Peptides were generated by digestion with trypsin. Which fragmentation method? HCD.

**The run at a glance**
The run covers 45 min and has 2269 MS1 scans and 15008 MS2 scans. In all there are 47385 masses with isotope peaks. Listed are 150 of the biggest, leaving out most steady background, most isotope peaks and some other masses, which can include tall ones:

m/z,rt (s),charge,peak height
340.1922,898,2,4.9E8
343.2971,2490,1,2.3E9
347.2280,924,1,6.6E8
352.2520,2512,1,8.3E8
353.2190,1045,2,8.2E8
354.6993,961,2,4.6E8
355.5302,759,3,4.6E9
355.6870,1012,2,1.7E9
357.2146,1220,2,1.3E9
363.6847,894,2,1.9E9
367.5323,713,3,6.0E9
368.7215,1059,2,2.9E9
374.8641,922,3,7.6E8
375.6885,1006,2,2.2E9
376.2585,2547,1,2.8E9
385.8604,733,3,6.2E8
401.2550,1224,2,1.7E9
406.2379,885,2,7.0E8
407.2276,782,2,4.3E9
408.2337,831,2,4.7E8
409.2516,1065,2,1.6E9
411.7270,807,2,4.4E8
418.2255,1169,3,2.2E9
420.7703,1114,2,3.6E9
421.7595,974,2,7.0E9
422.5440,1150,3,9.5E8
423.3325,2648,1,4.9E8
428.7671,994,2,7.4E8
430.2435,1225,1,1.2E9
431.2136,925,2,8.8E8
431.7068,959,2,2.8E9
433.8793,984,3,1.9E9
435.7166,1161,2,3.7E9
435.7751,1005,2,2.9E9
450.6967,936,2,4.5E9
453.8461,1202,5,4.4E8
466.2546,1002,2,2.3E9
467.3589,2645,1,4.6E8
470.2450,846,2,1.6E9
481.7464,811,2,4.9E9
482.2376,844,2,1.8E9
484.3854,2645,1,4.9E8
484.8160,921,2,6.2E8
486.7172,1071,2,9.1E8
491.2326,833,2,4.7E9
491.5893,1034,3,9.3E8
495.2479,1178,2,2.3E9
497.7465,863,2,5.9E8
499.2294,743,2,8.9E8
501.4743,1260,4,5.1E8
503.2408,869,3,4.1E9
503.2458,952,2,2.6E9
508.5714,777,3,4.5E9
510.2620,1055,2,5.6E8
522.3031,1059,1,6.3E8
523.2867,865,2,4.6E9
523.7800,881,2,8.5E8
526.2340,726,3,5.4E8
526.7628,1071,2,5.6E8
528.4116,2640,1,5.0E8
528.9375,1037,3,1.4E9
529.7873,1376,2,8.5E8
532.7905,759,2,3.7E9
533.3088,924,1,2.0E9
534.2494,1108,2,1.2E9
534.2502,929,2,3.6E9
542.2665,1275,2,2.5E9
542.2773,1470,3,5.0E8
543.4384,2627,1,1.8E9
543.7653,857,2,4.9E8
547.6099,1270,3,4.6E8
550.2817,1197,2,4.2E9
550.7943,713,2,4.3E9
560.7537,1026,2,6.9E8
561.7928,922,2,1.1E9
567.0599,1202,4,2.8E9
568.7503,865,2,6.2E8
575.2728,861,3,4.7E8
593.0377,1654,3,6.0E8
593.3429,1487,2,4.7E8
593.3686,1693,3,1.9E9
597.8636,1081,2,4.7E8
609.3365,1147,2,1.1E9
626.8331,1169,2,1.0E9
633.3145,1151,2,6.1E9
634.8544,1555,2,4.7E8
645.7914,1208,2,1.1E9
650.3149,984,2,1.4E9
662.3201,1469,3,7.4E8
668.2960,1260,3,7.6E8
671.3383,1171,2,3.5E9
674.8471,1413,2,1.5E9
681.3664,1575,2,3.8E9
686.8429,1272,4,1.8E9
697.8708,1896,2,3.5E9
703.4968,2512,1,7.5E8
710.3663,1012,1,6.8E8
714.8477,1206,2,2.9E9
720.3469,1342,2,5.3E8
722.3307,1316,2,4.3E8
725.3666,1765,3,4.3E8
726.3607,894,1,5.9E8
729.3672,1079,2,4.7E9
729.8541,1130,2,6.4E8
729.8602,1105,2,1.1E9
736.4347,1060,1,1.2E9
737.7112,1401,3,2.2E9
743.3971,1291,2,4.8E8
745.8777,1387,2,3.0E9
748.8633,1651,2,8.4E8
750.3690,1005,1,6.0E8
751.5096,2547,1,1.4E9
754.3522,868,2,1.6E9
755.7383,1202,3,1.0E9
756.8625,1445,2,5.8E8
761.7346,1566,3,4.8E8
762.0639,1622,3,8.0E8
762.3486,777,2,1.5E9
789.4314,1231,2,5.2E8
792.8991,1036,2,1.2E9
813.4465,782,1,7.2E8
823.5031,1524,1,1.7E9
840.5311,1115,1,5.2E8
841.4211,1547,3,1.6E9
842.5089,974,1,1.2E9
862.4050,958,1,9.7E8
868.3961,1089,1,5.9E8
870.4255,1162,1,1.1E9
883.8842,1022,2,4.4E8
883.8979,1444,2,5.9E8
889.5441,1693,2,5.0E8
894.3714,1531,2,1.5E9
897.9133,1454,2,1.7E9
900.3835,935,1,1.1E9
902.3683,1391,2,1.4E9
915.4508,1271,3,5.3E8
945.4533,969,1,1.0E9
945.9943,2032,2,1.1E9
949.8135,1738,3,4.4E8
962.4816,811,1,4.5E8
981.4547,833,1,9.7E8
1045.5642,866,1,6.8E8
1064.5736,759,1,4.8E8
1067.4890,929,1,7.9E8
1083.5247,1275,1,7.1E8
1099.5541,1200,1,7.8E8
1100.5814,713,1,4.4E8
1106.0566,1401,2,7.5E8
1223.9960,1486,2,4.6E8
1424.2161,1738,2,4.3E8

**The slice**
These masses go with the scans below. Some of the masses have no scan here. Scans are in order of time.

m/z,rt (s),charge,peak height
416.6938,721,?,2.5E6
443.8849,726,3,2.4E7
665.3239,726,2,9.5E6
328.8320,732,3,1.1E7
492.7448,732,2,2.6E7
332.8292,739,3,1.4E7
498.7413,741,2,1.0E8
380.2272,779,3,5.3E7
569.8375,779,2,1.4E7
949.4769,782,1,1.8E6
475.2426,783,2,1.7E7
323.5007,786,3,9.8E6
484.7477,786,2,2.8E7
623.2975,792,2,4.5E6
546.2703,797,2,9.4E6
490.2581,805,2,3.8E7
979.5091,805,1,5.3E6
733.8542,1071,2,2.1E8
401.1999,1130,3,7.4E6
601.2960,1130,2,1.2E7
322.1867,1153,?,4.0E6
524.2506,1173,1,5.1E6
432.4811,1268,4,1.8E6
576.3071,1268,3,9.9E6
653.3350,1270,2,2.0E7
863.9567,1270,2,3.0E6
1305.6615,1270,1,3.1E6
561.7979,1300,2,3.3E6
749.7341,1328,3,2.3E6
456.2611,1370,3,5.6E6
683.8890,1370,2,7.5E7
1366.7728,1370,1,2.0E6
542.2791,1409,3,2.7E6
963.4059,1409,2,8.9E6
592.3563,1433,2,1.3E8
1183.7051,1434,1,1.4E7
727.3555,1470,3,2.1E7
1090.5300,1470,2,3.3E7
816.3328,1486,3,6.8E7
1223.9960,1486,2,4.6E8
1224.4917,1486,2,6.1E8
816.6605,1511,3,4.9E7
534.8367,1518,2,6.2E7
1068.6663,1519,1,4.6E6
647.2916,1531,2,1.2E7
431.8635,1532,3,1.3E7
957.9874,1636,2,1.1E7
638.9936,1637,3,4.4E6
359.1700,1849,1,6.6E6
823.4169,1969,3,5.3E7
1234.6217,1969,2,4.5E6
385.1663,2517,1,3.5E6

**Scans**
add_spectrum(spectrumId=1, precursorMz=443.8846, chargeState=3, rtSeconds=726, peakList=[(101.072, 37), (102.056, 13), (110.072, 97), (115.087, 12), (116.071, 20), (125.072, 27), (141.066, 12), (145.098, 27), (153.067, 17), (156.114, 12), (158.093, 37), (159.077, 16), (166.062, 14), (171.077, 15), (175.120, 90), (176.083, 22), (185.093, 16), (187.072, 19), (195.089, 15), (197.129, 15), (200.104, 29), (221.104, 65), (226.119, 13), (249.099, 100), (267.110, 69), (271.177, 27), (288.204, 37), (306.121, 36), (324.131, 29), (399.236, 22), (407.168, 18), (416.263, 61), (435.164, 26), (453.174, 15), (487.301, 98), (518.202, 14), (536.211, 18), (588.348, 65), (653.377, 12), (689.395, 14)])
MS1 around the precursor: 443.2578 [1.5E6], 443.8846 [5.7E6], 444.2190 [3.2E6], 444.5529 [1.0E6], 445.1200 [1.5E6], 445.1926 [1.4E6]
Possible peptides:
#1 EHGETSTTAQIR	very high
Fragment matches: 175.12 = y1, 288.20 = y2, 416.26 = y3, 487.30 = y4, 588.35 = y5, 689.40 = y6, 267.11 = b2, 324.13 = b3, 453.17 = b4, 158.09 = y1-NH3, 271.18 = y2-NH3, 399.24 = y3-NH3, 249.10 = b2-H2O, 306.12 = b3-H2O, 435.16 = b4-H2O, 536.21 = b5-H2O, 102.06 = a1, 159.08 = int(GE-CO), 187.07 = int(GE), 195.09 = int(HG), 200.10 = int(AQ), 101.07 = immonium Q, 110.07 = immonium H

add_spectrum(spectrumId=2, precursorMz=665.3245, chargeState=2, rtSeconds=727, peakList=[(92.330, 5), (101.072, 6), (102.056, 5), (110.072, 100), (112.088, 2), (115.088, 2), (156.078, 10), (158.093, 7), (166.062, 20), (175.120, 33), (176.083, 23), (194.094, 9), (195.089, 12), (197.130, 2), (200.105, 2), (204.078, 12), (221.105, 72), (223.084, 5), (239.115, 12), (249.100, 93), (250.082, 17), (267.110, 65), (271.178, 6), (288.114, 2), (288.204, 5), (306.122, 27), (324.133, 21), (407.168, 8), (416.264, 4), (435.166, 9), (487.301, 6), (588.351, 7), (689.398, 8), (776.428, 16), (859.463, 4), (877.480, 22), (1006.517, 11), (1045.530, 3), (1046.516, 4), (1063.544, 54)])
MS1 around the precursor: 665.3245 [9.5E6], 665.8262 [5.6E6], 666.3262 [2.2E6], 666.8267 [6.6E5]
The same neutral mass as scan 1, at another charge and at about the same time. Recurring here: that scan's b2, b3, y1, y2, y3, y4, y5 and y6.
Possible peptides:
#1 EHGETSTTAQIR	very high
Fragment matches: 175.12 = y1, 288.20 = y2, 416.26 = y3, 487.30 = y4, 588.35 = y5, 689.40 = y6, 776.43 = y7, 877.48 = y8, 1006.52 = y9, 1063.54 = y10, 267.11 = b2, 324.13 = b3, 158.09 = y1-NH3, 271.18 = y2-NH3, 859.46 = y8-H2O, 1045.53 = y10-H2O, 1046.52 = y10-NH3, 249.10 = b2-H2O, 306.12 = b3-H2O, 435.17 = b4-H2O, 102.06 = a1, 239.12 = a2, 195.09 = int(HG), 200.11 = int(AQ), 101.07 = immonium Q, 110.07 = immonium H, 112.09 = immonium R-NH3

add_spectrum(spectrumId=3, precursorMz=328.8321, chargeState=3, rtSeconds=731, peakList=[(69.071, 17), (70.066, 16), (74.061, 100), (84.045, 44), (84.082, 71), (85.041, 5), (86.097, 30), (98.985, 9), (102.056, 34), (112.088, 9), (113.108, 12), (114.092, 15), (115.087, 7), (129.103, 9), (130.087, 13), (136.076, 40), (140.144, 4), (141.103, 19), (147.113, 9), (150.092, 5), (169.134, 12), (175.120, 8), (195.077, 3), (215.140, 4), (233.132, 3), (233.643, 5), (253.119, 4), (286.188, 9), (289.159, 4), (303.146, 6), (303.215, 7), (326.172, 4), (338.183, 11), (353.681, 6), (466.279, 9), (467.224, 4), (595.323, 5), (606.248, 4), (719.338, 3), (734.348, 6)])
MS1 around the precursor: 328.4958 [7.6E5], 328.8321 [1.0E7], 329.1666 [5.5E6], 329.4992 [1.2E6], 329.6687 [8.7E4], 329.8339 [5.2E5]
Possible peptides:
#1 M[Oxidation]LEEYRK	high
Fragment matches: 147.11 = y1, 74.06 = y1²⁺, 303.22 = y2, 466.28 = y3, 233.64 = y3²⁺, 595.32 = y4, 129.10 = y1-H2O, 130.09 = y1-NH3, 286.19 = y2-NH3, 289.16 = y4-H2O²⁺, 353.68 = y5-H2O²⁺, 326.17 = b3-CH4SO, 233.13 = a2, 84.05 = immonium E-H2O, 84.08 = immonium K-NH3, 86.10 = immonium L/I, 102.06 = immonium E, 112.09 = immonium R-NH3, 136.08 = immonium Y

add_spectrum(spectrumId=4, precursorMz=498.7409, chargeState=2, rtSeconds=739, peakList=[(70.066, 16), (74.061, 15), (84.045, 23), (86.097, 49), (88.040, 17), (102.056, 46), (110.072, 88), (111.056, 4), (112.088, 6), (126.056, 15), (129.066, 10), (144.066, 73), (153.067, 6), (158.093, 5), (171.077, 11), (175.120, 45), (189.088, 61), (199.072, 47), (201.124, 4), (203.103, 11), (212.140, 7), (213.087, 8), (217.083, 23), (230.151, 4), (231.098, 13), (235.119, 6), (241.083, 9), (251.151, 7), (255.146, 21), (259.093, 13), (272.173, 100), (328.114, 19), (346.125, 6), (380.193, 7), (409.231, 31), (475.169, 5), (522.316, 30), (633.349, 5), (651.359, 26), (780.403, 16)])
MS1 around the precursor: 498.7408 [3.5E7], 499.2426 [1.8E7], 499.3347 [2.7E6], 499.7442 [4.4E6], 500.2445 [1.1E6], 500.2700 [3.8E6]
Possible peptides:
#1 DTEELHPR	very high
Fragment matches: 175.12 = y1, 272.17 = y2, 409.23 = y3, 522.32 = y4, 651.36 = y5, 780.40 = y6, 217.08 = b2, 346.13 = b3, 475.17 = b4, 158.09 = y1-NH3, 255.15 = y2-NH3, 633.35 = y5-H2O, 199.07 = b2-H2O, 328.11 = b3-H2O, 88.04 = a1, 189.09 = a2, 203.10 = int(TE-CO), 213.09 = int(TE-H2O), 231.10 = int(TE), 235.12 = int(HP), 241.08 = int(EE-H2O), 251.15 = int(LH), 259.09 = int(EE), 380.19 = int(ELH), 70.07 = immonium P, 74.06 = immonium T, 84.05 = immonium E-H2O, 86.10 = immonium L/I, 102.06 = immonium E, 110.07 = immonium H, 112.09 = immonium R-NH3

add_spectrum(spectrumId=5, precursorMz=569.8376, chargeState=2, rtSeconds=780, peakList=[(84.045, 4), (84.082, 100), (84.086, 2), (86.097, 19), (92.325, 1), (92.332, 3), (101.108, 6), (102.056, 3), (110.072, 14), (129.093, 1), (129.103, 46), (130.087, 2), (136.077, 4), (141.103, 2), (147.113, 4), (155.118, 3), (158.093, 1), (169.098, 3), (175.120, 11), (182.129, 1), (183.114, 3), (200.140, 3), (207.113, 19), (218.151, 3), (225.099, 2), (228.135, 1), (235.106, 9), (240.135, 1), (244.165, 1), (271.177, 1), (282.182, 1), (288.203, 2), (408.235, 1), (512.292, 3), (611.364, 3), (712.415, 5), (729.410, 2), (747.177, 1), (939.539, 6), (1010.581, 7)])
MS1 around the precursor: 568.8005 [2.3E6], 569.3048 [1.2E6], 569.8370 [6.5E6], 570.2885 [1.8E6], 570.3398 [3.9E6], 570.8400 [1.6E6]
Possible peptides:
#1 KAGGLTVSHLR	very high
Fragment matches: 175.12 = y1, 288.20 = y2, 512.29 = y4, 611.36 = y5, 712.42 = y6, 939.54 = y9, 1010.58 = y10, 200.14 = b2, 158.09 = y1-NH3, 271.18 = y2-NH3, 408.24 = y3-NH3, 182.13 = b2-H2O, 183.11 = b2-NH3, 240.14 = b3-NH3, 101.11 = a1, 228.14 = int(GGL), 84.08 = immonium K-NH3, 86.10 = immonium L/I, 110.07 = immonium H

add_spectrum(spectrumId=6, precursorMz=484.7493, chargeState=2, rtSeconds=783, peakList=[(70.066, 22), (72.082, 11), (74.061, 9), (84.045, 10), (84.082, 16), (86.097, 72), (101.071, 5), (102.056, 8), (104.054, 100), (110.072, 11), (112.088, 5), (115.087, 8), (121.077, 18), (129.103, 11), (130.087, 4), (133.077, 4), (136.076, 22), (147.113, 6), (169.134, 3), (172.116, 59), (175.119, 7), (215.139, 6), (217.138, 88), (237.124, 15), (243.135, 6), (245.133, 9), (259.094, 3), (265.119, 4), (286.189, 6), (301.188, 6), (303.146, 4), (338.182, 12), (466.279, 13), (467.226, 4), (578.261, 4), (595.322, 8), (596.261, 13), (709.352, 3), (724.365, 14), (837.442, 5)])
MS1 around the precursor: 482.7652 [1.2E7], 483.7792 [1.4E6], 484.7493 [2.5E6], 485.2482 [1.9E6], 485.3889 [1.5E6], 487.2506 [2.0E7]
Against scan 3, this peptide measures about 15.99 Da lighter. Recurring here: that scan's y1, y3 and y4.
Possible peptides:
#1 MLEEYRK	very high
Fragment matches: 147.11 = y1, 466.28 = y3, 595.32 = y4, 724.37 = y5, 837.44 = y6, 245.13 = b2, 129.10 = y1-H2O, 130.09 = y1-NH3, 286.19 = y2-NH3, 217.14 = a2, 215.14 = int(LE-CO), 243.14 = int(LE), 259.09 = int(EE), 578.26 = int(EEYR), 84.05 = immonium E-H2O, 84.08 = immonium K-NH3, 86.10 = immonium L/I, 102.06 = immonium E, 104.05 = immonium M, 112.09 = immonium R-NH3, 136.08 = immonium Y

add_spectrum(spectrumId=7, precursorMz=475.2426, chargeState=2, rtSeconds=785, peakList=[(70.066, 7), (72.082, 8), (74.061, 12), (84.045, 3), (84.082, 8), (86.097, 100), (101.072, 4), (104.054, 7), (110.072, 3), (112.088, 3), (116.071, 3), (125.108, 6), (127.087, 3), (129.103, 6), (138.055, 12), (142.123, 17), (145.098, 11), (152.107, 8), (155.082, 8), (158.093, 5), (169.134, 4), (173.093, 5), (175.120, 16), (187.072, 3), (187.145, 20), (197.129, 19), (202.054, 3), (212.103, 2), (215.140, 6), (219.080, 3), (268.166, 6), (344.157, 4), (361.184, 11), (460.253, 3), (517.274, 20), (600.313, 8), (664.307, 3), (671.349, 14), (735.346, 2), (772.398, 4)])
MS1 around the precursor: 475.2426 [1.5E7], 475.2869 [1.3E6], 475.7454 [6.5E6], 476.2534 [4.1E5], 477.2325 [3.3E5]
Possible peptides:
#1 LTAM[Oxidation]GVGER	very high
Fragment matches: 175.12 = y1, 361.18 = y3, 460.25 = y4, 517.27 = y5, 664.31 = y6, 735.35 = y7, 215.14 = b2, 158.09 = y1-NH3, 344.16 = y3-NH3, 600.31 = y6-CH4SO, 671.35 = y7-CH4SO, 772.40 = y8-CH4SO, 197.13 = b2-H2O, 268.17 = b3-H2O, 187.15 = a2, 145.10 = int(TA-CO), 155.08 = int(TA-H2O), 173.09 = int(TA), 187.07 = int(GE), 219.08 = int(AM[Oxidation]), 72.08 = immonium V, 74.06 = immonium T, 84.05 = immonium E-H2O, 86.10 = immonium L/I, 104.05 = immonium M, 112.09 = immonium R-NH3

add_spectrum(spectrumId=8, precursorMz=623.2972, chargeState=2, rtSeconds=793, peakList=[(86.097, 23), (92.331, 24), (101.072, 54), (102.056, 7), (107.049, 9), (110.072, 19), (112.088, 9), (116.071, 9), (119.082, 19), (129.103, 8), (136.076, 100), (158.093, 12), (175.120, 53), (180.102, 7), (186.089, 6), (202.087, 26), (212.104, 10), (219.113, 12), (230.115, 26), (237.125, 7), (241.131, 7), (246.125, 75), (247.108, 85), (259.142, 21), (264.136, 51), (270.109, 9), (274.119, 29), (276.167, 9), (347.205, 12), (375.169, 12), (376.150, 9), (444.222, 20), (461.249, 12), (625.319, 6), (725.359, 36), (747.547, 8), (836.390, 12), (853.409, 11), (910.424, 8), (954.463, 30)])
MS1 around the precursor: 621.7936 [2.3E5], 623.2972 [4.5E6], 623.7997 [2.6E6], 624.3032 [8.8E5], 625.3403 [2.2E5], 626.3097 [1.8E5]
Possible peptides:
#1 QYTQTYNATR	very high
Fragment matches: 175.12 = y1, 276.17 = y2, 347.21 = y3, 461.25 = y4, 725.36 = y6, 853.41 = y7, 954.46 = y8, 158.09 = y1-NH3, 259.14 = y2-NH3, 444.22 = y4-NH3, 836.39 = y7-NH3, 274.12 = b2-H2O, 375.17 = b3-H2O, 376.15 = b3-NH3, 101.07 = a1, 264.14 = a2, 186.09 = int(NA), 212.10 = int(TQ-H2O), 230.12 = int(TQ), 112.09 = immonium R-NH3, 136.08 = immonium Y

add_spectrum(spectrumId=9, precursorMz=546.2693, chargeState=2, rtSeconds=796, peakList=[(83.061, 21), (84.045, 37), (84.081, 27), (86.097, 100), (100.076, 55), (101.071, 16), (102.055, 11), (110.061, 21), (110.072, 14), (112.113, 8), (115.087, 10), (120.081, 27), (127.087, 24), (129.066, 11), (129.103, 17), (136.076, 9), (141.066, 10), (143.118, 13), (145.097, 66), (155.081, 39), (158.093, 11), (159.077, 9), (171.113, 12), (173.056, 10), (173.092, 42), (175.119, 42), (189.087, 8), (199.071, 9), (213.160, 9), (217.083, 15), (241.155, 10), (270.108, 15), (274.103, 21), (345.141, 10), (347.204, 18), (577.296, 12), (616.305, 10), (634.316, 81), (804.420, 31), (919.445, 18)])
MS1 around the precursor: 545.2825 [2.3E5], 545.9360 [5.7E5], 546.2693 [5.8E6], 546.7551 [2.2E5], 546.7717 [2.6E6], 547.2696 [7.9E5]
Possible peptides:
#1 ATDGLGTEATR	very high
Fragment matches: 175.12 = y1, 347.20 = y3, 577.30 = y5, 634.32 = y6, 804.42 = y8, 919.45 = y9, 173.09 = b2, 345.14 = b4, 158.09 = y1-NH3, 155.08 = b2-H2O, 270.11 = b3-H2O, 145.10 = a2, 141.07 = int(GT-H2O), 143.12 = int(GL-CO), 159.08 = int(GT), 171.11 = int(GL), 173.06 = int(DG), 189.09 = int(TD-CO), 199.07 = int(TD-H2O), 217.08 = int(TD), 274.10 = int(TDG), 84.05 = immonium E-H2O, 86.10 = immonium L/I, 102.06 = immonium E

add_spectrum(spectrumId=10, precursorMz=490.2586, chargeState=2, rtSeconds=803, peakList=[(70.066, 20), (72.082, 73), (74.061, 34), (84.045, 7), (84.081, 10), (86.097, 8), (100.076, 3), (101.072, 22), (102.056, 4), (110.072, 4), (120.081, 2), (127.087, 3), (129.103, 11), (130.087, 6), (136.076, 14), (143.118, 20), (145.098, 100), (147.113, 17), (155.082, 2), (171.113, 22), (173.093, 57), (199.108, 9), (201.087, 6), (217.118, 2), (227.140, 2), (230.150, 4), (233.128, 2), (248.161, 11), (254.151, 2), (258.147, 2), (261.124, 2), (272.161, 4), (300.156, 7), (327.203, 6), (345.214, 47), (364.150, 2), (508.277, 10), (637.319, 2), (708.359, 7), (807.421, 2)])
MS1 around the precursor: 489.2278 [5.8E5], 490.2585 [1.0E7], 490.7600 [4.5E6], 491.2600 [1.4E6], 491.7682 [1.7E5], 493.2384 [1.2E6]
Possible peptides:
#1 TAVAEYPTK	very high
Fragment matches: 147.11 = y1, 248.16 = y2, 345.21 = y3, 508.28 = y4, 637.32 = y5, 708.36 = y6, 807.42 = y7, 173.09 = b2, 272.16 = b3, 129.10 = y1-H2O, 130.09 = y1-NH3, 230.15 = y2-H2O, 327.20 = y3-H2O, 155.08 = b2-H2O, 254.15 = b3-H2O, 74.06 = a1, 145.10 = a2, 143.12 = int(AV-CO), 171.11 = int(AV), 199.11 = int(PT), 201.09 = int(AE), 233.13 = int(YP-CO), 261.12 = int(YP), 300.16 = int(VAE), 364.15 = int(AEY), 70.07 = immonium P, 72.08 = immonium V, 84.05 = immonium E-H2O, 84.08 = immonium K-NH3, 102.06 = immonium E, 136.08 = immonium Y

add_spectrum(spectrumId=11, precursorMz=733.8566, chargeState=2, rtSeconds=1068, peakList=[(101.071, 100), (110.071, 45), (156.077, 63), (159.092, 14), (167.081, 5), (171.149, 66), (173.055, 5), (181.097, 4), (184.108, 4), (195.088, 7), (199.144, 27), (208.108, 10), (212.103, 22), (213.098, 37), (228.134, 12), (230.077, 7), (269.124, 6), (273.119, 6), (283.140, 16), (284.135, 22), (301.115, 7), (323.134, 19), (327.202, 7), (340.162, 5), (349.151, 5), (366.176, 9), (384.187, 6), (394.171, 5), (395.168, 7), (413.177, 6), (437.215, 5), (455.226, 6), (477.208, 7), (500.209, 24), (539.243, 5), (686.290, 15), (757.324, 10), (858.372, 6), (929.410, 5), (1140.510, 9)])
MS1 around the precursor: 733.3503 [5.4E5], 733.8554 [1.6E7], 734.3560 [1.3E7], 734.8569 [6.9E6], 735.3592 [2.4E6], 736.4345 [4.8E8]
Possible peptides:
#1 VVQPNATAWSEAGH	very high
Fragment matches: 156.08 = y1, 213.10 = y2, 284.14 = y3, 413.18 = y4, 500.21 = y5, 686.29 = y6, 757.32 = y7, 858.37 = y8, 929.41 = y9, 1140.51 = y11, 199.14 = b2, 327.20 = b3, 195.09 = y2-H2O, 395.17 = y4-H2O, 171.15 = a2, 184.11 = int(PN-CO), 212.10 = int(PN), 228.13 = int(VQ), 283.14 = int(PNA), 340.16 = int(QPN), 384.19 = int(PNAT), 455.23 = int(PNATA), 101.07 = immonium Q, 110.07 = immonium H, 159.09 = immonium W

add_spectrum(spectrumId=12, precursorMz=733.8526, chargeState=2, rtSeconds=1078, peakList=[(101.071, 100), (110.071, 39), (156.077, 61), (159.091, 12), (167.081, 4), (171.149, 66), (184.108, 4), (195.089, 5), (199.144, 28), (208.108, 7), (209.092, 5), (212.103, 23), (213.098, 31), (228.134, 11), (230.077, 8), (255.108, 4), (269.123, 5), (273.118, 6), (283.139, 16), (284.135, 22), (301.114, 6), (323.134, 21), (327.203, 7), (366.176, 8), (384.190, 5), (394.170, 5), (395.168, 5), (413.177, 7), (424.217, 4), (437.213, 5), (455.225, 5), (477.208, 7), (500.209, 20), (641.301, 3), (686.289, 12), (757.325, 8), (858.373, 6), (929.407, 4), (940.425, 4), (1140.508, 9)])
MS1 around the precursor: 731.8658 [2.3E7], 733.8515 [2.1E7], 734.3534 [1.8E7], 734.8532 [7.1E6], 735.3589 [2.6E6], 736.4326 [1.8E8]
The same precursor as scan 11 and at about the same time. The peaks in common include scan 11's y3, y4, y5, y6, y7, y8, y9 and y11.
Possible peptides:
#1 VVQPNATAWSEAGH	very high
Fragment matches: 156.08 = y1, 213.10 = y2, 284.14 = y3, 413.18 = y4, 500.21 = y5, 686.29 = y6, 757.33 = y7, 858.37 = y8, 929.41 = y9, 1140.51 = y11, 199.14 = b2, 327.20 = b3, 195.09 = y2-H2O, 395.17 = y4-H2O, 171.15 = a2, 184.11 = int(PN-CO), 212.10 = int(PN), 228.13 = int(VQ), 283.14 = int(PNA), 384.19 = int(PNAT), 455.23 = int(PNATA), 641.30 = int(PNATAW), 101.07 = immonium Q, 110.07 = immonium H, 159.09 = immonium W

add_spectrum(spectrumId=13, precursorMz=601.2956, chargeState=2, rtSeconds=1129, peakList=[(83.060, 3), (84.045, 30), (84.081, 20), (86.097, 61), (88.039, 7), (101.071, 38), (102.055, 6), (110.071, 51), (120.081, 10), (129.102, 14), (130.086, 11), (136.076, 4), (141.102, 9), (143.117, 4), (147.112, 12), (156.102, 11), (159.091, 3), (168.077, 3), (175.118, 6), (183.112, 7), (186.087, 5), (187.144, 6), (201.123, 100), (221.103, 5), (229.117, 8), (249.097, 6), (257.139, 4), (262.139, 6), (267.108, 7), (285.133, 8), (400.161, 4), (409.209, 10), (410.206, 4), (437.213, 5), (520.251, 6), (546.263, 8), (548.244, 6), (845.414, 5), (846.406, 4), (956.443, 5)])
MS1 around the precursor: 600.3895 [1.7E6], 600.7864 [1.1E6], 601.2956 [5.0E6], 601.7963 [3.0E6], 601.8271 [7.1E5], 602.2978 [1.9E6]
Possible peptides:
#1 DIQGLEHFDK	very high
Fragment matches: 147.11 = y1, 262.14 = y2, 409.21 = y3, 546.26 = y4, 845.41 = y7, 229.12 = b2, 129.10 = y1-H2O, 130.09 = y1-NH3, 956.44 = y8-NH3, 88.04 = a1, 201.12 = a2, 186.09 = int(QG), 249.10 = int(EH-H2O), 257.14 = int(HF-CO), 267.11 = int(EH), 285.13 = int(HF), 400.16 = int(HFD), 437.21 = int(GLEH), 84.05 = immonium E-H2O, 84.08 = immonium K-NH3, 86.10 = immonium L/I, 101.07 = immonium Q, 102.06 = immonium E, 110.07 = immonium H, 120.08 = immonium F

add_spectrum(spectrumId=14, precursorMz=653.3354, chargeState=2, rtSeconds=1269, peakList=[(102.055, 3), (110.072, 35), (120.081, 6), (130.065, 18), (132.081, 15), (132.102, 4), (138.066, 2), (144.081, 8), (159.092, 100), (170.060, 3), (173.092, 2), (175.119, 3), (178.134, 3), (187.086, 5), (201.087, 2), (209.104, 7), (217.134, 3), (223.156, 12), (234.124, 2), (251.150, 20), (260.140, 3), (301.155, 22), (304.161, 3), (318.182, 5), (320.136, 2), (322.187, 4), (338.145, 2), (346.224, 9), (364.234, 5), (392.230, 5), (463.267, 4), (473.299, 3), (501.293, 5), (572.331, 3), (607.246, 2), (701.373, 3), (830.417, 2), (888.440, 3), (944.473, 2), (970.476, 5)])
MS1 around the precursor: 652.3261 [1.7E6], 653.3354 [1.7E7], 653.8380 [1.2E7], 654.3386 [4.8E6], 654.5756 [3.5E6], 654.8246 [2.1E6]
Possible peptides:
#1 HLLHAEEGTWL	very high
Fragment matches: 132.10 = y1, 318.18 = y2, 251.15 = b2, 364.23 = b3, 501.29 = b4, 572.33 = b5, 701.37 = b6, 830.42 = b7, 346.22 = b3-H2O, 970.48 = b9-H2O, 223.16 = a2, 473.30 = a4, 173.09 = int(AE-CO), 201.09 = int(AE), 209.10 = int(HA), 320.14 = int(HAE-H2O), 322.19 = int(LHA), 338.15 = int(HAE), 102.06 = immonium E, 110.07 = immonium H, 159.09 = immonium W

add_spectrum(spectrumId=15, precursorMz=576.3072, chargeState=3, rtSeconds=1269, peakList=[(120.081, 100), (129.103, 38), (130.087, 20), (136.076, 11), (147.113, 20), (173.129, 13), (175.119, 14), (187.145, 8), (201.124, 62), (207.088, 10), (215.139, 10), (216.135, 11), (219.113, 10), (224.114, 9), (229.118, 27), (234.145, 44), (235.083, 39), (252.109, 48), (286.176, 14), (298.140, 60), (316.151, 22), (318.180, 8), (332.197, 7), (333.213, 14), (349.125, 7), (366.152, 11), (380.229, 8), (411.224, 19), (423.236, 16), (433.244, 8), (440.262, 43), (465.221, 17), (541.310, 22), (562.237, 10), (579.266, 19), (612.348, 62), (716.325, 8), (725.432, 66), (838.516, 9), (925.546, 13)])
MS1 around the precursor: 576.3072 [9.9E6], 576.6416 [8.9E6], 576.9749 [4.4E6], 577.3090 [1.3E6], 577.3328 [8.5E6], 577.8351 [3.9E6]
Possible peptides:
#1 NHNVNHFTLAFVVSK	very high
Fragment matches: 147.11 = y1, 234.15 = y2, 333.21 = y3, 252.11 = b2, 366.15 = b3, 465.22 = b4, 579.27 = b5, 716.33 = b6, 129.10 = y1-H2O, 130.09 = y1-NH3, 216.14 = y2-H2O, 235.08 = b2-NH3, 349.13 = b3-NH3, 562.24 = b5-NH3, 224.11 = a2, 286.18 = int(TLA), 318.18 = int(AFV), 332.20 = int(LAF), 433.24 = int(FTLA), 120.08 = immonium F

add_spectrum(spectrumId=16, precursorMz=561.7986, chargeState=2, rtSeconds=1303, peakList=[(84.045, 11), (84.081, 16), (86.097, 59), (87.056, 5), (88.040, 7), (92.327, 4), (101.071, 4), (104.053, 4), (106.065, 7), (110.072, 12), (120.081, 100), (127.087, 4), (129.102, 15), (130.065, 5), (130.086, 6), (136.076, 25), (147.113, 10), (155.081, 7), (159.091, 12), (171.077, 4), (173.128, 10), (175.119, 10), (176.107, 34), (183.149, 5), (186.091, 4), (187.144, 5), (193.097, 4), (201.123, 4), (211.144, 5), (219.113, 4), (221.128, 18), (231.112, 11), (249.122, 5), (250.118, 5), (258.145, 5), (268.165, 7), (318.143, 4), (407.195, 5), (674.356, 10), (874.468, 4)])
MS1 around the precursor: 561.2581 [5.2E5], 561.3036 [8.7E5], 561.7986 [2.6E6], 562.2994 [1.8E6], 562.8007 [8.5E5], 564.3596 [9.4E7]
Possible peptides:
#1 FTSIGPLMEK	high
Fragment matches: 147.11 = y1, 407.20 = y3, 674.36 = y6, 874.47 = y8, 249.12 = b2, 129.10 = y1-H2O, 130.09 = y1-NH3, 258.15 = y2-H2O, 231.11 = b2-H2O, 318.14 = b3-H2O, 221.13 = a2, 127.09 = int(GP-CO), 155.08 = int(GP), 173.13 = int(SI-CO), 183.15 = int(PL-CO), 201.12 = int(SI), 211.14 = int(PL), 268.17 = int(IGP), 84.05 = immonium E-H2O, 84.08 = immonium K-NH3, 86.10 = immonium L/I, 104.05 = immonium M, 120.08 = immonium F

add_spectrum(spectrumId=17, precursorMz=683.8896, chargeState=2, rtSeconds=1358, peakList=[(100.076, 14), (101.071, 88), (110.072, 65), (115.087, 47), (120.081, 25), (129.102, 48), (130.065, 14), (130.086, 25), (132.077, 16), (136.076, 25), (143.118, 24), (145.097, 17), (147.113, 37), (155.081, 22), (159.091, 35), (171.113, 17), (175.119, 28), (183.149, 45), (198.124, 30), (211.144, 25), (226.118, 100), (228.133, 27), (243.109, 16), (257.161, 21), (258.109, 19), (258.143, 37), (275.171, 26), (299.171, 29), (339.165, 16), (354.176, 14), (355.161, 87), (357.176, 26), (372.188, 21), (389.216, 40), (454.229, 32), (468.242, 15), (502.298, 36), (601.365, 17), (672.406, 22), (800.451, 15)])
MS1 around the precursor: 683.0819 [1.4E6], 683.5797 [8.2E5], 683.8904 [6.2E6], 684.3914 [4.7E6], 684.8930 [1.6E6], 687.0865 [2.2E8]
Possible peptides:
#1 LPQEVQAVLNQK	very high
Fragment matches: 147.11 = y1, 275.17 = y2, 389.22 = y3, 502.30 = y4, 601.37 = y5, 672.41 = y6, 211.14 = b2, 468.24 = b4, 129.10 = y1-H2O, 130.09 = y1-NH3, 257.16 = y2-H2O, 258.14 = y2-NH3, 372.19 = y3-NH3, 183.15 = a2, 299.17 = int(VQA), 339.17 = int(QEV-H2O), 355.16 = int(PQE), 357.18 = int(QEV), 454.23 = int(PQEV), 101.07 = immonium Q

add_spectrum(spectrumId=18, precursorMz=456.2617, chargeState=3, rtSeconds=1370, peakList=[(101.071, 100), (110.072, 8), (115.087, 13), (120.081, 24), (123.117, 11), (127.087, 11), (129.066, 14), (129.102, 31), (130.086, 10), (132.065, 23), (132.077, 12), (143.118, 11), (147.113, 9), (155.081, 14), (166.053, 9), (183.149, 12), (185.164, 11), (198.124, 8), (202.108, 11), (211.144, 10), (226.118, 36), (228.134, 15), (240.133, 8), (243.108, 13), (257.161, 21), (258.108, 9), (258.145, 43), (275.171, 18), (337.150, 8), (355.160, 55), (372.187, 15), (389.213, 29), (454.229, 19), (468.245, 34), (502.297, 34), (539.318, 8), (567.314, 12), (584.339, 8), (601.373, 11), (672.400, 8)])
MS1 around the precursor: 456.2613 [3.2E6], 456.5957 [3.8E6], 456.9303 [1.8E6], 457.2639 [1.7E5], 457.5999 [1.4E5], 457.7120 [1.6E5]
Same neutral mass as scan 17, at another charge and at about the same time. The peaks in common include that scan's b2, b4, y1, y2, y3, y4 and y6.
Possible peptides:
#1 LPQEVQAVLNQK	very high
Fragment matches: 147.11 = y1, 275.17 = y2, 389.21 = y3, 502.30 = y4, 672.40 = y6, 211.14 = b2, 468.25 = b4, 567.31 = b5, 129.10 = y1-H2O, 130.09 = y1-NH3, 257.16 = y2-H2O, 258.15 = y2-NH3, 372.19 = y3-NH3, 584.34 = y5-NH3, 183.15 = a2, 539.32 = a5, 337.15 = int(PQE-H2O), 355.16 = int(PQE), 454.23 = int(PQEV), 101.07 = immonium Q

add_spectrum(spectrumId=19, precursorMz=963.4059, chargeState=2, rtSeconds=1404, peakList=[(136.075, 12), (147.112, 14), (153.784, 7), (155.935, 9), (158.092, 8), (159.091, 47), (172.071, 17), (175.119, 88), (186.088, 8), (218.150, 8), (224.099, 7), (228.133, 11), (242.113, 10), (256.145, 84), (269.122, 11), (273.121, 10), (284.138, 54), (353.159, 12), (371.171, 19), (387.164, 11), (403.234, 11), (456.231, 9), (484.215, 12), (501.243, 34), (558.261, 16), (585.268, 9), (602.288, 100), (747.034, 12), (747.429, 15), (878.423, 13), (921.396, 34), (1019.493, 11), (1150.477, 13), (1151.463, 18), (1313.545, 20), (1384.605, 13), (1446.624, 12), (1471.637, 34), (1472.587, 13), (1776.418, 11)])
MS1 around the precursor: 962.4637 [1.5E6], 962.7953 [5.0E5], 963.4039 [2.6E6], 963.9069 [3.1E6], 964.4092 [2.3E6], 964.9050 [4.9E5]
Possible peptides:
#1 GNPWSAYGGDFGDTPNDR	very high
Fragment matches: 175.12 = y1, 501.24 = y4, 602.29 = y5, 921.40 = y8, 1150.48 = y11, 1313.55 = y12, 1471.64 = y14, 172.07 = b2, 269.12 = b3, 158.09 = y1-NH3, 273.12 = y2-NH3, 387.16 = y3-NH3, 484.22 = y4-NH3, 585.27 = y5-NH3, 256.15 = int(PW-CO), 284.14 = int(PW), 353.16 = int(PWS-H2O), 371.17 = int(PWS), 136.08 = immonium Y, 159.09 = immonium W

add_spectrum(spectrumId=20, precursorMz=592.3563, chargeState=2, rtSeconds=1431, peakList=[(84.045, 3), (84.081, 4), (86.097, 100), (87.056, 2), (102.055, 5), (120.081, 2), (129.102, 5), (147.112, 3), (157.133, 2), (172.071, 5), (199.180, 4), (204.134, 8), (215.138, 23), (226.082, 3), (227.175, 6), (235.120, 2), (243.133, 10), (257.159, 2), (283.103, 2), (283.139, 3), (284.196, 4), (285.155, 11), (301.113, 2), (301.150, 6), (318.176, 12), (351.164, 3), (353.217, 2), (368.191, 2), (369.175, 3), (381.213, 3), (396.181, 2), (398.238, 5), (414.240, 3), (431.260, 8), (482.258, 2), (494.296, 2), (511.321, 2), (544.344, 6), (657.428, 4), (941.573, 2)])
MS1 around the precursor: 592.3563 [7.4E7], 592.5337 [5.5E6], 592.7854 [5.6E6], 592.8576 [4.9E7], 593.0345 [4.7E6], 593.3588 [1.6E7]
Possible peptides:
#1 IENGLLLLNGK	very high
Fragment matches: 147.11 = y1, 204.13 = y2, 318.18 = y3, 431.26 = y4, 544.34 = y5, 657.43 = y6, 941.57 = y9, 243.13 = b2, 129.10 = y1-H2O, 301.15 = y3-NH3, 215.14 = a2, 172.07 = int(NG), 199.18 = int(LL-CO), 227.18 = int(LL), 283.10 = int(ENG-H2O), 284.20 = int(GLL), 285.16 = int(NGL), 301.11 = int(ENG), 398.24 = int(NGLL), 84.05 = immonium E-H2O, 84.08 = immonium K-NH3, 86.10 = immonium L/I, 87.06 = immonium N, 102.06 = immonium E

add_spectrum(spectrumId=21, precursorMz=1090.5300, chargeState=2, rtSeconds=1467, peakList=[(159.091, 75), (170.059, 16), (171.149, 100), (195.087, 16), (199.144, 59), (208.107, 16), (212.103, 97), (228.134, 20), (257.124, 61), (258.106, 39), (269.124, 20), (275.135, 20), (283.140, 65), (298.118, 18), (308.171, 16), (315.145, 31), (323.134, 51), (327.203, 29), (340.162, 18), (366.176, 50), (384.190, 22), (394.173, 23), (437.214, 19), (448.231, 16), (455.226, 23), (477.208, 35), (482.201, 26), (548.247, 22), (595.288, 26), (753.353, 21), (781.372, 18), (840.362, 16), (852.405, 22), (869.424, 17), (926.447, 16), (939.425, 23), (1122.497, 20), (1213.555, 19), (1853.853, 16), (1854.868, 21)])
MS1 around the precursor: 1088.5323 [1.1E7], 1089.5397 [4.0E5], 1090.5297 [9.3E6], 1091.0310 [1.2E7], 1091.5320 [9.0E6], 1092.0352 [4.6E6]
Against scan 11, this peptide measures about 713.35 Da heavier. Recurring here: scan 11's b2 and b3. Moved by the same mass: scan 11's y1 to 869.42 (y7 here), y2 to 926.45 (y8 here), y5 to 1213.56 (y11 here), y11 to 1853.85 (y17 here).
Possible peptides:
#1 VVQPNATAWSEAGHISAWQQ	high
Fragment matches: 275.14 = y2, 869.42 = y7, 926.45 = y8, 1213.56 = y11, 1853.85 = y17, 199.14 = b2, 327.20 = b3, 257.12 = y2-H2O, 258.11 = y2-NH3, 852.41 = y7-NH3, 171.15 = a2, 283.14 = int(PNA), 308.17 = int(GHI), 340.16 = int(QPN), 384.19 = int(PNAT), 455.23 = int(PNATA), 159.09 = immonium W, 1854.87 = y17 M+1

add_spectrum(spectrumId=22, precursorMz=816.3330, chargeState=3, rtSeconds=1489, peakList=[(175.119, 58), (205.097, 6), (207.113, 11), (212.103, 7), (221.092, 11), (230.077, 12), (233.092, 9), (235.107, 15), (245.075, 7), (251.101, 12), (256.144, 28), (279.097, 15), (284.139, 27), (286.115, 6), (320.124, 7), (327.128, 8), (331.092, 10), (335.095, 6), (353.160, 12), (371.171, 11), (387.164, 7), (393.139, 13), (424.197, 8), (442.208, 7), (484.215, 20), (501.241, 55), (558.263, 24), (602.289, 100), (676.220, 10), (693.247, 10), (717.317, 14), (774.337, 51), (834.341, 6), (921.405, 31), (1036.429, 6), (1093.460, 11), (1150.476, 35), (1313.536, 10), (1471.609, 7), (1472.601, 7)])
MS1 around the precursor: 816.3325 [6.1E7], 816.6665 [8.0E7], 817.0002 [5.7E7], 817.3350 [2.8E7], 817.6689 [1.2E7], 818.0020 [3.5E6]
Against scan 19, the neutral mass is about 521.18 Da heavier. Shared peaks include that scan's y1, y4, y5, y8, y11, y12 and y14. Moved by the same mass: that scan's b2 to 693.25 (b6 here).
Possible peptides:
#1 YDENGNPWSAYGGDFGDTPNDR	very high
Fragment matches: 175.12 = y1, 501.24 = y4, 602.29 = y5, 717.32 = y6, 774.34 = y7, 921.41 = y8, 1036.43 = y9, 1093.46 = y10, 1150.48 = y11, 1313.54 = y12, 1471.61 = y14, 279.10 = b2, 693.25 = b6, 387.16 = y3-NH3, 484.22 = y4-NH3, 676.22 = b6-NH3, 251.10 = a2, 205.10 = int(FG), 207.11 = int(AY-CO), 212.10 = int(NP), 221.09 = int(YG), 230.08 = int(ND), 235.11 = int(AY), 245.08 = int(DE), 256.14 = int(PW-CO), 284.14 = int(PW), 286.12 = int(NGN), 320.12 = int(GDF), 327.13 = int(PND), 353.16 = int(PWS-H2O), 371.17 = int(PWS), 393.14 = int(YGGD), 442.21 = int(PWSA), 1472.60 = y14 M+1

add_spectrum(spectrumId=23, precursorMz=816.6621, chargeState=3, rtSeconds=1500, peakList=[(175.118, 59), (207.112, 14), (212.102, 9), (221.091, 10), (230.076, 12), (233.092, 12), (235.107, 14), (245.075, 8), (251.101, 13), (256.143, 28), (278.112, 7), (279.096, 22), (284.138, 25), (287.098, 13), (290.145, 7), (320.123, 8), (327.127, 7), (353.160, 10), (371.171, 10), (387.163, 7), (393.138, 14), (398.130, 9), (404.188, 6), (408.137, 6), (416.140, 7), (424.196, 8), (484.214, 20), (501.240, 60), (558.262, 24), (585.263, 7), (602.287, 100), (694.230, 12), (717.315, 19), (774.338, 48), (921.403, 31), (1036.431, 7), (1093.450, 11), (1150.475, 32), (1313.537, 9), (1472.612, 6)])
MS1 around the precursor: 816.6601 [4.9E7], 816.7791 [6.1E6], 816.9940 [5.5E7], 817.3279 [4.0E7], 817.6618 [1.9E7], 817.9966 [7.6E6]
Compared with scan 22, this peptide measures about 0.99 Da heavier. Recurring here: that scan's y5, y6, y7, y8, y9, y10, y11 and y12. Moved by the same mass: scan 22's b6 to 694.23.
Possible peptides:
#1 YDEN[Deamidated]GNPWSAYGGDFGDTPNDR	moderate
#2 YDENGN[Deamidated]PWSAYGGDFGDTPNDR	very low
Localization is not certain.
Fragment matches under the best match: 175.12 = y1, 290.15 = y2, 404.19 = y3, 501.24 = y4, 602.29 = y5, 717.32 = y6, 774.34 = y7, 921.40 = y8, 1036.43 = y9, 1093.45 = y10, 1150.48 = y11, 1313.54 = y12, 279.10 = b2, 408.14 = b3, 694.23 = b6, 387.16 = y3-NH3, 484.21 = y4-NH3, 585.26 = y5-NH3, 251.10 = a2, 207.11 = int(AY-CO), 212.10 = int(NP), 221.09 = int(YG), 230.08 = int(ND), 235.11 = int(AY), 245.08 = int(DE), 256.14 = int(PW-CO), 278.11 = int(YGG), 284.14 = int(PW), 287.10 = int(N[Deamidated]GN), 320.12 = int(GDF), 327.13 = int(PND), 353.16 = int(PWS-H2O), 371.17 = int(PWS), 393.14 = int(YGGD), 416.14 = int(EN[Deamidated]GN)

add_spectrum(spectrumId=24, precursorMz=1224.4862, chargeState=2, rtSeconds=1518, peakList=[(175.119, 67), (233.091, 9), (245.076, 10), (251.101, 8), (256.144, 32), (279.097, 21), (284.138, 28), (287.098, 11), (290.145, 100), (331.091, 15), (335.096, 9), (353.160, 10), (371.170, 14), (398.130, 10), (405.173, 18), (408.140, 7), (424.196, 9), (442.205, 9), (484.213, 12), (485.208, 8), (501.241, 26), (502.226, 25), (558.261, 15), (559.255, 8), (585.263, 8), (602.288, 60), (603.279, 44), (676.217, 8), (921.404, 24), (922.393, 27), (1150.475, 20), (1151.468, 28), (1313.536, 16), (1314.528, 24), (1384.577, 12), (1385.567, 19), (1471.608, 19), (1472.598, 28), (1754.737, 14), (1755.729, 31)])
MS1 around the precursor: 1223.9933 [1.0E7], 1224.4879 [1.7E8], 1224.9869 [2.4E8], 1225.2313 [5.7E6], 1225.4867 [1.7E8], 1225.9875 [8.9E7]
Relative to scan 22, the neutral mass is about 0.98 Da heavier. The peaks in common include that scan's b2 and y1. Moved by the same mass: that scan's y4 to 502.23, y5 to 603.28, y8 to 922.39, y11 to 1151.47, y12 to 1314.53.
Possible peptides:
#1 YDENGNPWSAYGGDFGDTPN[Deamidated]DR	high
Fragment matches: 175.12 = y1, 290.15 = y2, 405.17 = y3, 502.23 = y4, 603.28 = y5, 922.39 = y8, 1151.47 = y11, 1314.53 = y12, 1385.57 = y13, 1472.60 = y14, 1755.73 = y16, 279.10 = b2, 408.14 = b3, 484.21 = y4-H2O, 485.21 = y4-NH3, 585.26 = y5-H2O, 676.22 = b6-NH3, 251.10 = a2, 245.08 = int(DE), 256.14 = int(PW-CO), 284.14 = int(PW), 353.16 = int(PWS-H2O), 371.17 = int(PWS)

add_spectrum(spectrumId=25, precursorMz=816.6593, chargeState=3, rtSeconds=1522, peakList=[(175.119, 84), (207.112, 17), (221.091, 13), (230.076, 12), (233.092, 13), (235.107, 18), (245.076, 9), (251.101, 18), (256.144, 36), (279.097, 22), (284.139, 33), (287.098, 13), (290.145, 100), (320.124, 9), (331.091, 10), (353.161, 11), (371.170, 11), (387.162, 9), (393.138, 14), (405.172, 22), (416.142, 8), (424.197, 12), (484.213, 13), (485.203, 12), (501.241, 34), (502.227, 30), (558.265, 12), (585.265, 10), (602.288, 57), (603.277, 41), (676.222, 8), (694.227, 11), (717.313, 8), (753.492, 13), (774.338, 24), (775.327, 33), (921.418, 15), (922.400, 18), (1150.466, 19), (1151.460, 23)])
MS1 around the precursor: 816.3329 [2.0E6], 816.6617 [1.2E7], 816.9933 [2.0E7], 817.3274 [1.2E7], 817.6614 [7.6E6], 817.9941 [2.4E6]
Same neutral mass as scan 24, in a different charge state and at about the same time. A modification may sit on another residue here, which would move the fragments between the two sites. Recurring here: scan 24's b2, y1 and y2.
Possible peptides:
#1 YDEN[Deamidated]GNPWSAYGGDFGDTPNDR	moderate
#2 YDENGN[Deamidated]PWSAYGGDFGDTPNDR	very low
Localization is not certain.
Fragment matches under the best match: 175.12 = y1, 290.15 = y2, 501.24 = y4, 602.29 = y5, 717.31 = y6, 774.34 = y7, 1150.47 = y11, 279.10 = b2, 694.23 = b6, 387.16 = y3-NH3, 484.21 = y4-NH3, 585.27 = y5-NH3, 676.22 = b6-H2O, 251.10 = a2, 207.11 = int(AY-CO), 221.09 = int(YG), 230.08 = int(ND), 235.11 = int(AY), 245.08 = int(DE), 256.14 = int(PW-CO), 284.14 = int(PW), 287.10 = int(N[Deamidated]GN), 320.12 = int(GDF), 353.16 = int(PWS-H2O), 371.17 = int(PWS), 393.14 = int(YGGD), 416.14 = int(EN[Deamidated]GN), 1151.46 = y11 M+1

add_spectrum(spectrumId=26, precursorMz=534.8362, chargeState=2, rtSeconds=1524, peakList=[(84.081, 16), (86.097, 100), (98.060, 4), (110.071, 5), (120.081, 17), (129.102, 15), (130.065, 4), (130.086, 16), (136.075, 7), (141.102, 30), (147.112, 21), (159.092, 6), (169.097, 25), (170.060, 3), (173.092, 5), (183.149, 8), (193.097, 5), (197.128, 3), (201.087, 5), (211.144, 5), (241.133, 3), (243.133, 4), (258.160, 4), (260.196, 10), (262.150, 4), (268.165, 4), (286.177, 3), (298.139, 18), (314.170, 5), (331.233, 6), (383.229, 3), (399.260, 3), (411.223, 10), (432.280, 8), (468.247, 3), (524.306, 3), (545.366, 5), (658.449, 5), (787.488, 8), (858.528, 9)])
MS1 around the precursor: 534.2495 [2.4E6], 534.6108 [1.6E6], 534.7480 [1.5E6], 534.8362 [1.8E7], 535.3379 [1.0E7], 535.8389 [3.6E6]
Possible peptides:
#1 IPAELLTALK	very high
Fragment matches: 147.11 = y1, 260.20 = y2, 331.23 = y3, 432.28 = y4, 545.37 = y5, 658.45 = y6, 787.49 = y7, 858.53 = y8, 211.14 = b2, 411.22 = b4, 524.31 = b5, 129.10 = y1-H2O, 130.09 = y1-NH3, 183.15 = a2, 383.23 = a4, 141.10 = int(PA-CO), 169.10 = int(PA), 173.09 = int(TA), 201.09 = int(AE), 243.13 = int(EL), 268.17 = int(LTA-H2O), 286.18 = int(LTA), 298.14 = int(PAE), 314.17 = int(AEL), 399.26 = int(LLTA), 84.08 = immonium K-NH3, 86.10 = immonium L/I

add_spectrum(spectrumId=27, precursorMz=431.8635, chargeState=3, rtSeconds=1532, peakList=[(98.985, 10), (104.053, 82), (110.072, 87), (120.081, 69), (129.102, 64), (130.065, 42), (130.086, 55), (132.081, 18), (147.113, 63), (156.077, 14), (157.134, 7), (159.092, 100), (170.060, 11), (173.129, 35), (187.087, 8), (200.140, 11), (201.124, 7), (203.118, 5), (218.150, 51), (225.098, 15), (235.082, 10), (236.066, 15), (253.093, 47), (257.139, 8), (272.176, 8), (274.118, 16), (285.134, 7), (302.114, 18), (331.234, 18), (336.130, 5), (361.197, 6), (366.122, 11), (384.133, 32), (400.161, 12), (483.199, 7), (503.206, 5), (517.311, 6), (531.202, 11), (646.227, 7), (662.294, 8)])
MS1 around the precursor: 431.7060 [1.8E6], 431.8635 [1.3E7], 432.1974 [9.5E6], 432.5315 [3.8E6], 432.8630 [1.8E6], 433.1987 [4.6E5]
Possible peptides:
#1 MDHFMDWLAK	very high
Fragment matches: 147.11 = y1, 218.15 = y2, 331.23 = y3, 517.31 = y4, 384.13 = b3, 531.20 = b4, 129.10 = y1-H2O, 130.09 = y1-NH3, 200.14 = y2-H2O, 201.12 = y2-NH3, 366.12 = b3-H2O, 503.21 = a4, 225.10 = int(DH-CO), 253.09 = int(DH), 257.14 = int(HF-CO), 274.12 = int(DW-CO), 285.13 = int(HF), 302.11 = int(DW), 400.16 = int(DHF), 104.05 = immonium M, 110.07 = immonium H, 120.08 = immonium F, 159.09 = immonium W

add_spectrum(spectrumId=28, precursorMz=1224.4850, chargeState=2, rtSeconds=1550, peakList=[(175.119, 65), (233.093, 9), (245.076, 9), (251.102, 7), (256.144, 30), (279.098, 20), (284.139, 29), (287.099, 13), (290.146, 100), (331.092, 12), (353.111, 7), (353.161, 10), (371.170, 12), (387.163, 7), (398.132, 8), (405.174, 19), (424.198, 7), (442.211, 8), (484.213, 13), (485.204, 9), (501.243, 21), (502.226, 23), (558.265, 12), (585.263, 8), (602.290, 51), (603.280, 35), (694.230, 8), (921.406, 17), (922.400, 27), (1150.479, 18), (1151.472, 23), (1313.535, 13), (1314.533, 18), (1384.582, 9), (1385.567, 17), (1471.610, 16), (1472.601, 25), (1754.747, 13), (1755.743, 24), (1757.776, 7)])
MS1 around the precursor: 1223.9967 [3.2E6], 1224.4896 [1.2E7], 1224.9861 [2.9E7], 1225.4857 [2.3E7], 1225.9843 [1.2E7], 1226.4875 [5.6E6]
Possible peptides:
#1 YDEN[Deamidated]GNPWSAYGGDFGDTPNDR	low
#2 YDENGNPWSAYGGDFGDTPN[Deamidated]DR	low
#3 YDENGN[Deamidated]PWSAYGGDFGDTPNDR	very low
Localization is not certain.
Fragment matches under the best match: 175.12 = y1, 290.15 = y2, 501.24 = y4, 602.29 = y5, 921.41 = y8, 1150.48 = y11, 1313.54 = y12, 1384.58 = y13, 1471.61 = y14, 1754.75 = y16, 279.10 = b2, 694.23 = b6, 387.16 = y3-NH3, 484.21 = y4-NH3, 585.26 = y5-NH3, 251.10 = a2, 245.08 = int(DE), 256.14 = int(PW-CO), 284.14 = int(PW), 287.10 = int(N[Deamidated]GN), 353.16 = int(PWS-H2O), 371.17 = int(PWS), 442.21 = int(PWSA), 1151.47 = y11 M+1, 1314.53 = y12 M+1, 1472.60 = y14 M+1, 1755.74 = y16 M+1

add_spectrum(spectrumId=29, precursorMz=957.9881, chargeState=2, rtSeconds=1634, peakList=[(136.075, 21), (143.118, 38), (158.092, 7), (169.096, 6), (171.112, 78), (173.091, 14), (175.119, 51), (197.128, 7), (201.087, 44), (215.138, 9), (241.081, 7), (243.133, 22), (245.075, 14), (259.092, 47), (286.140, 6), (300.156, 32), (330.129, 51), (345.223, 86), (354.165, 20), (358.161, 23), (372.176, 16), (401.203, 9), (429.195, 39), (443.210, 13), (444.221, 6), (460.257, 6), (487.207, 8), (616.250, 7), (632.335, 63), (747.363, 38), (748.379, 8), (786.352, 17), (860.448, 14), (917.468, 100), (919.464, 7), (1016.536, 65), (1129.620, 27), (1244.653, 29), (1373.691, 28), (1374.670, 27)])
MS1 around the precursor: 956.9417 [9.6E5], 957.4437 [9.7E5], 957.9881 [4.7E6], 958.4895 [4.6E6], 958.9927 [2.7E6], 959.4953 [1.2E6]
Possible peptides:
#1 VAEEIEDIVGIDATDAVR	very high
Fragment matches: 175.12 = y1, 345.22 = y3, 632.34 = y6, 747.36 = y7, 860.45 = y8, 917.47 = y9, 1016.54 = y10, 1129.62 = y11, 1244.65 = y12, 1373.69 = y13, 171.11 = b2, 300.16 = b3, 429.20 = b4, 786.35 = b7, 158.09 = y1-NH3, 143.12 = a2, 401.20 = a4, 173.09 = int(AT), 201.09 = int(AE), 215.14 = int(EI-CO), 241.08 = int(EE-H2O), 243.13 = int(EI), 245.08 = int(ED), 259.09 = int(EE), 286.14 = int(GID), 330.13 = int(AEE), 354.17 = int(EEI-H2O), 358.16 = int(IED), 372.18 = int(EEI), 443.21 = int(AEEI)

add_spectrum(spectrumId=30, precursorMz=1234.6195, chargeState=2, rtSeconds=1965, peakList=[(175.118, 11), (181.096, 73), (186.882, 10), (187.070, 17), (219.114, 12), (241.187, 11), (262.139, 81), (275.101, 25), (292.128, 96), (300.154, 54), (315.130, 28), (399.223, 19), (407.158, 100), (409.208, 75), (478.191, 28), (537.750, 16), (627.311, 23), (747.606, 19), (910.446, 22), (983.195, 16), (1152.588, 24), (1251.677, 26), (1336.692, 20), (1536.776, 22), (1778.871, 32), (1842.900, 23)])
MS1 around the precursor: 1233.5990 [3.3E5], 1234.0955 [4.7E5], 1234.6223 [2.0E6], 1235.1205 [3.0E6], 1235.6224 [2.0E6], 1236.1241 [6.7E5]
Possible peptides:
#1 YQDALVELAELREPVDAFFDK	high
Fragment matches: 262.14 = y2, 409.21 = y3, 627.31 = y5, 1336.69 = y11, 1536.78 = y13, 1778.87 = y15, 292.13 = b2, 407.16 = b3, 478.19 = b4, 275.10 = b2-NH3, 187.07 = int(DA), 219.11 = int(AF), 300.15 = int(DAL), 315.13 = int(QDA), 399.22 = int(DALV)

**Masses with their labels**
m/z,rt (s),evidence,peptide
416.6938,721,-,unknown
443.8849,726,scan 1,EHGETSTTAQIR
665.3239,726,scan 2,EHGETSTTAQIR
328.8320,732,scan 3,M[Oxidation]LEEYRK
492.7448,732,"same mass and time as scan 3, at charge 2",M[Oxidation]LEEYRK
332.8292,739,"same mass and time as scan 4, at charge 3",DTEELHPR
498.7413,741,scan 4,DTEELHPR
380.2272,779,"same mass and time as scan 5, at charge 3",KAGGLTVSHLR
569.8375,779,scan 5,KAGGLTVSHLR
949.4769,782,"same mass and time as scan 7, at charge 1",LTAM[Oxidation]GVGER
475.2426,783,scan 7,LTAM[Oxidation]GVGER
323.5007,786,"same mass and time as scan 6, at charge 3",MLEEYRK
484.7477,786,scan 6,MLEEYRK
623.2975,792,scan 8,QYTQTYNATR
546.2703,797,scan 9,ATDGLGTEATR
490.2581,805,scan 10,TAVAEYPTK
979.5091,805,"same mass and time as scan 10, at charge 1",TAVAEYPTK
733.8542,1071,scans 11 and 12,VVQPNATAWSEAGH
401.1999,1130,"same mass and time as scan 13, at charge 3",DIQGLEHFDK
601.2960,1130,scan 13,DIQGLEHFDK
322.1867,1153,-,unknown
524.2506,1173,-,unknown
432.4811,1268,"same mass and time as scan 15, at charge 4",NHNVNHFTLAFVVSK
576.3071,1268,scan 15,NHNVNHFTLAFVVSK
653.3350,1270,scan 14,HLLHAEEGTWL
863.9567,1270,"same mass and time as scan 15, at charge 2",NHNVNHFTLAFVVSK
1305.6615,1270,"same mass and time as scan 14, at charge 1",HLLHAEEGTWL
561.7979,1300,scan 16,FTSIGPLMEK
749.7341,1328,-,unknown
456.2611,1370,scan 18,LPQEVQAVLNQK
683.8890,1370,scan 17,LPQEVQAVLNQK
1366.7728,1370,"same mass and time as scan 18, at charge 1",LPQEVQAVLNQK
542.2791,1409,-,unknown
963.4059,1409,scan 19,GNPWSAYGGDFGDTPNDR
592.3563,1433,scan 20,IENGLLLLNGK
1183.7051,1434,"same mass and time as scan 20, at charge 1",IENGLLLLNGK
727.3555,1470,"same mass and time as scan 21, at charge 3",VVQPNATAWSEAGHISAWQQ
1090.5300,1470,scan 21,VVQPNATAWSEAGHISAWQQ
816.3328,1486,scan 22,YDENGNPWSAYGGDFGDTPNDR
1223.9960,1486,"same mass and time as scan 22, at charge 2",YDENGNPWSAYGGDFGDTPNDR
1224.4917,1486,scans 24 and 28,YDENGNPWSAYGGDFGDTPN[Deamidated]DR
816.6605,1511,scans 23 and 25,YDEN[Deamidated]GNPWSAYGGDFGDTPNDR (site uncertain)
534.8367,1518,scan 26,IPAELLTALK
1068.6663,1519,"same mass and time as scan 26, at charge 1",IPAELLTALK
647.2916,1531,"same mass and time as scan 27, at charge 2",MDHFMDWLAK
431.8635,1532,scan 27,MDHFMDWLAK
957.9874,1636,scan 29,VAEEIEDIVGIDATDAVR
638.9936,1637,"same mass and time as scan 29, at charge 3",VAEEIEDIVGIDATDAVR
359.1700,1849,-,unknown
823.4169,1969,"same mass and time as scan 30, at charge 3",YQDALVELAELREPVDAFFDK
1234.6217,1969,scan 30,YQDALVELAELREPVDAFFDK
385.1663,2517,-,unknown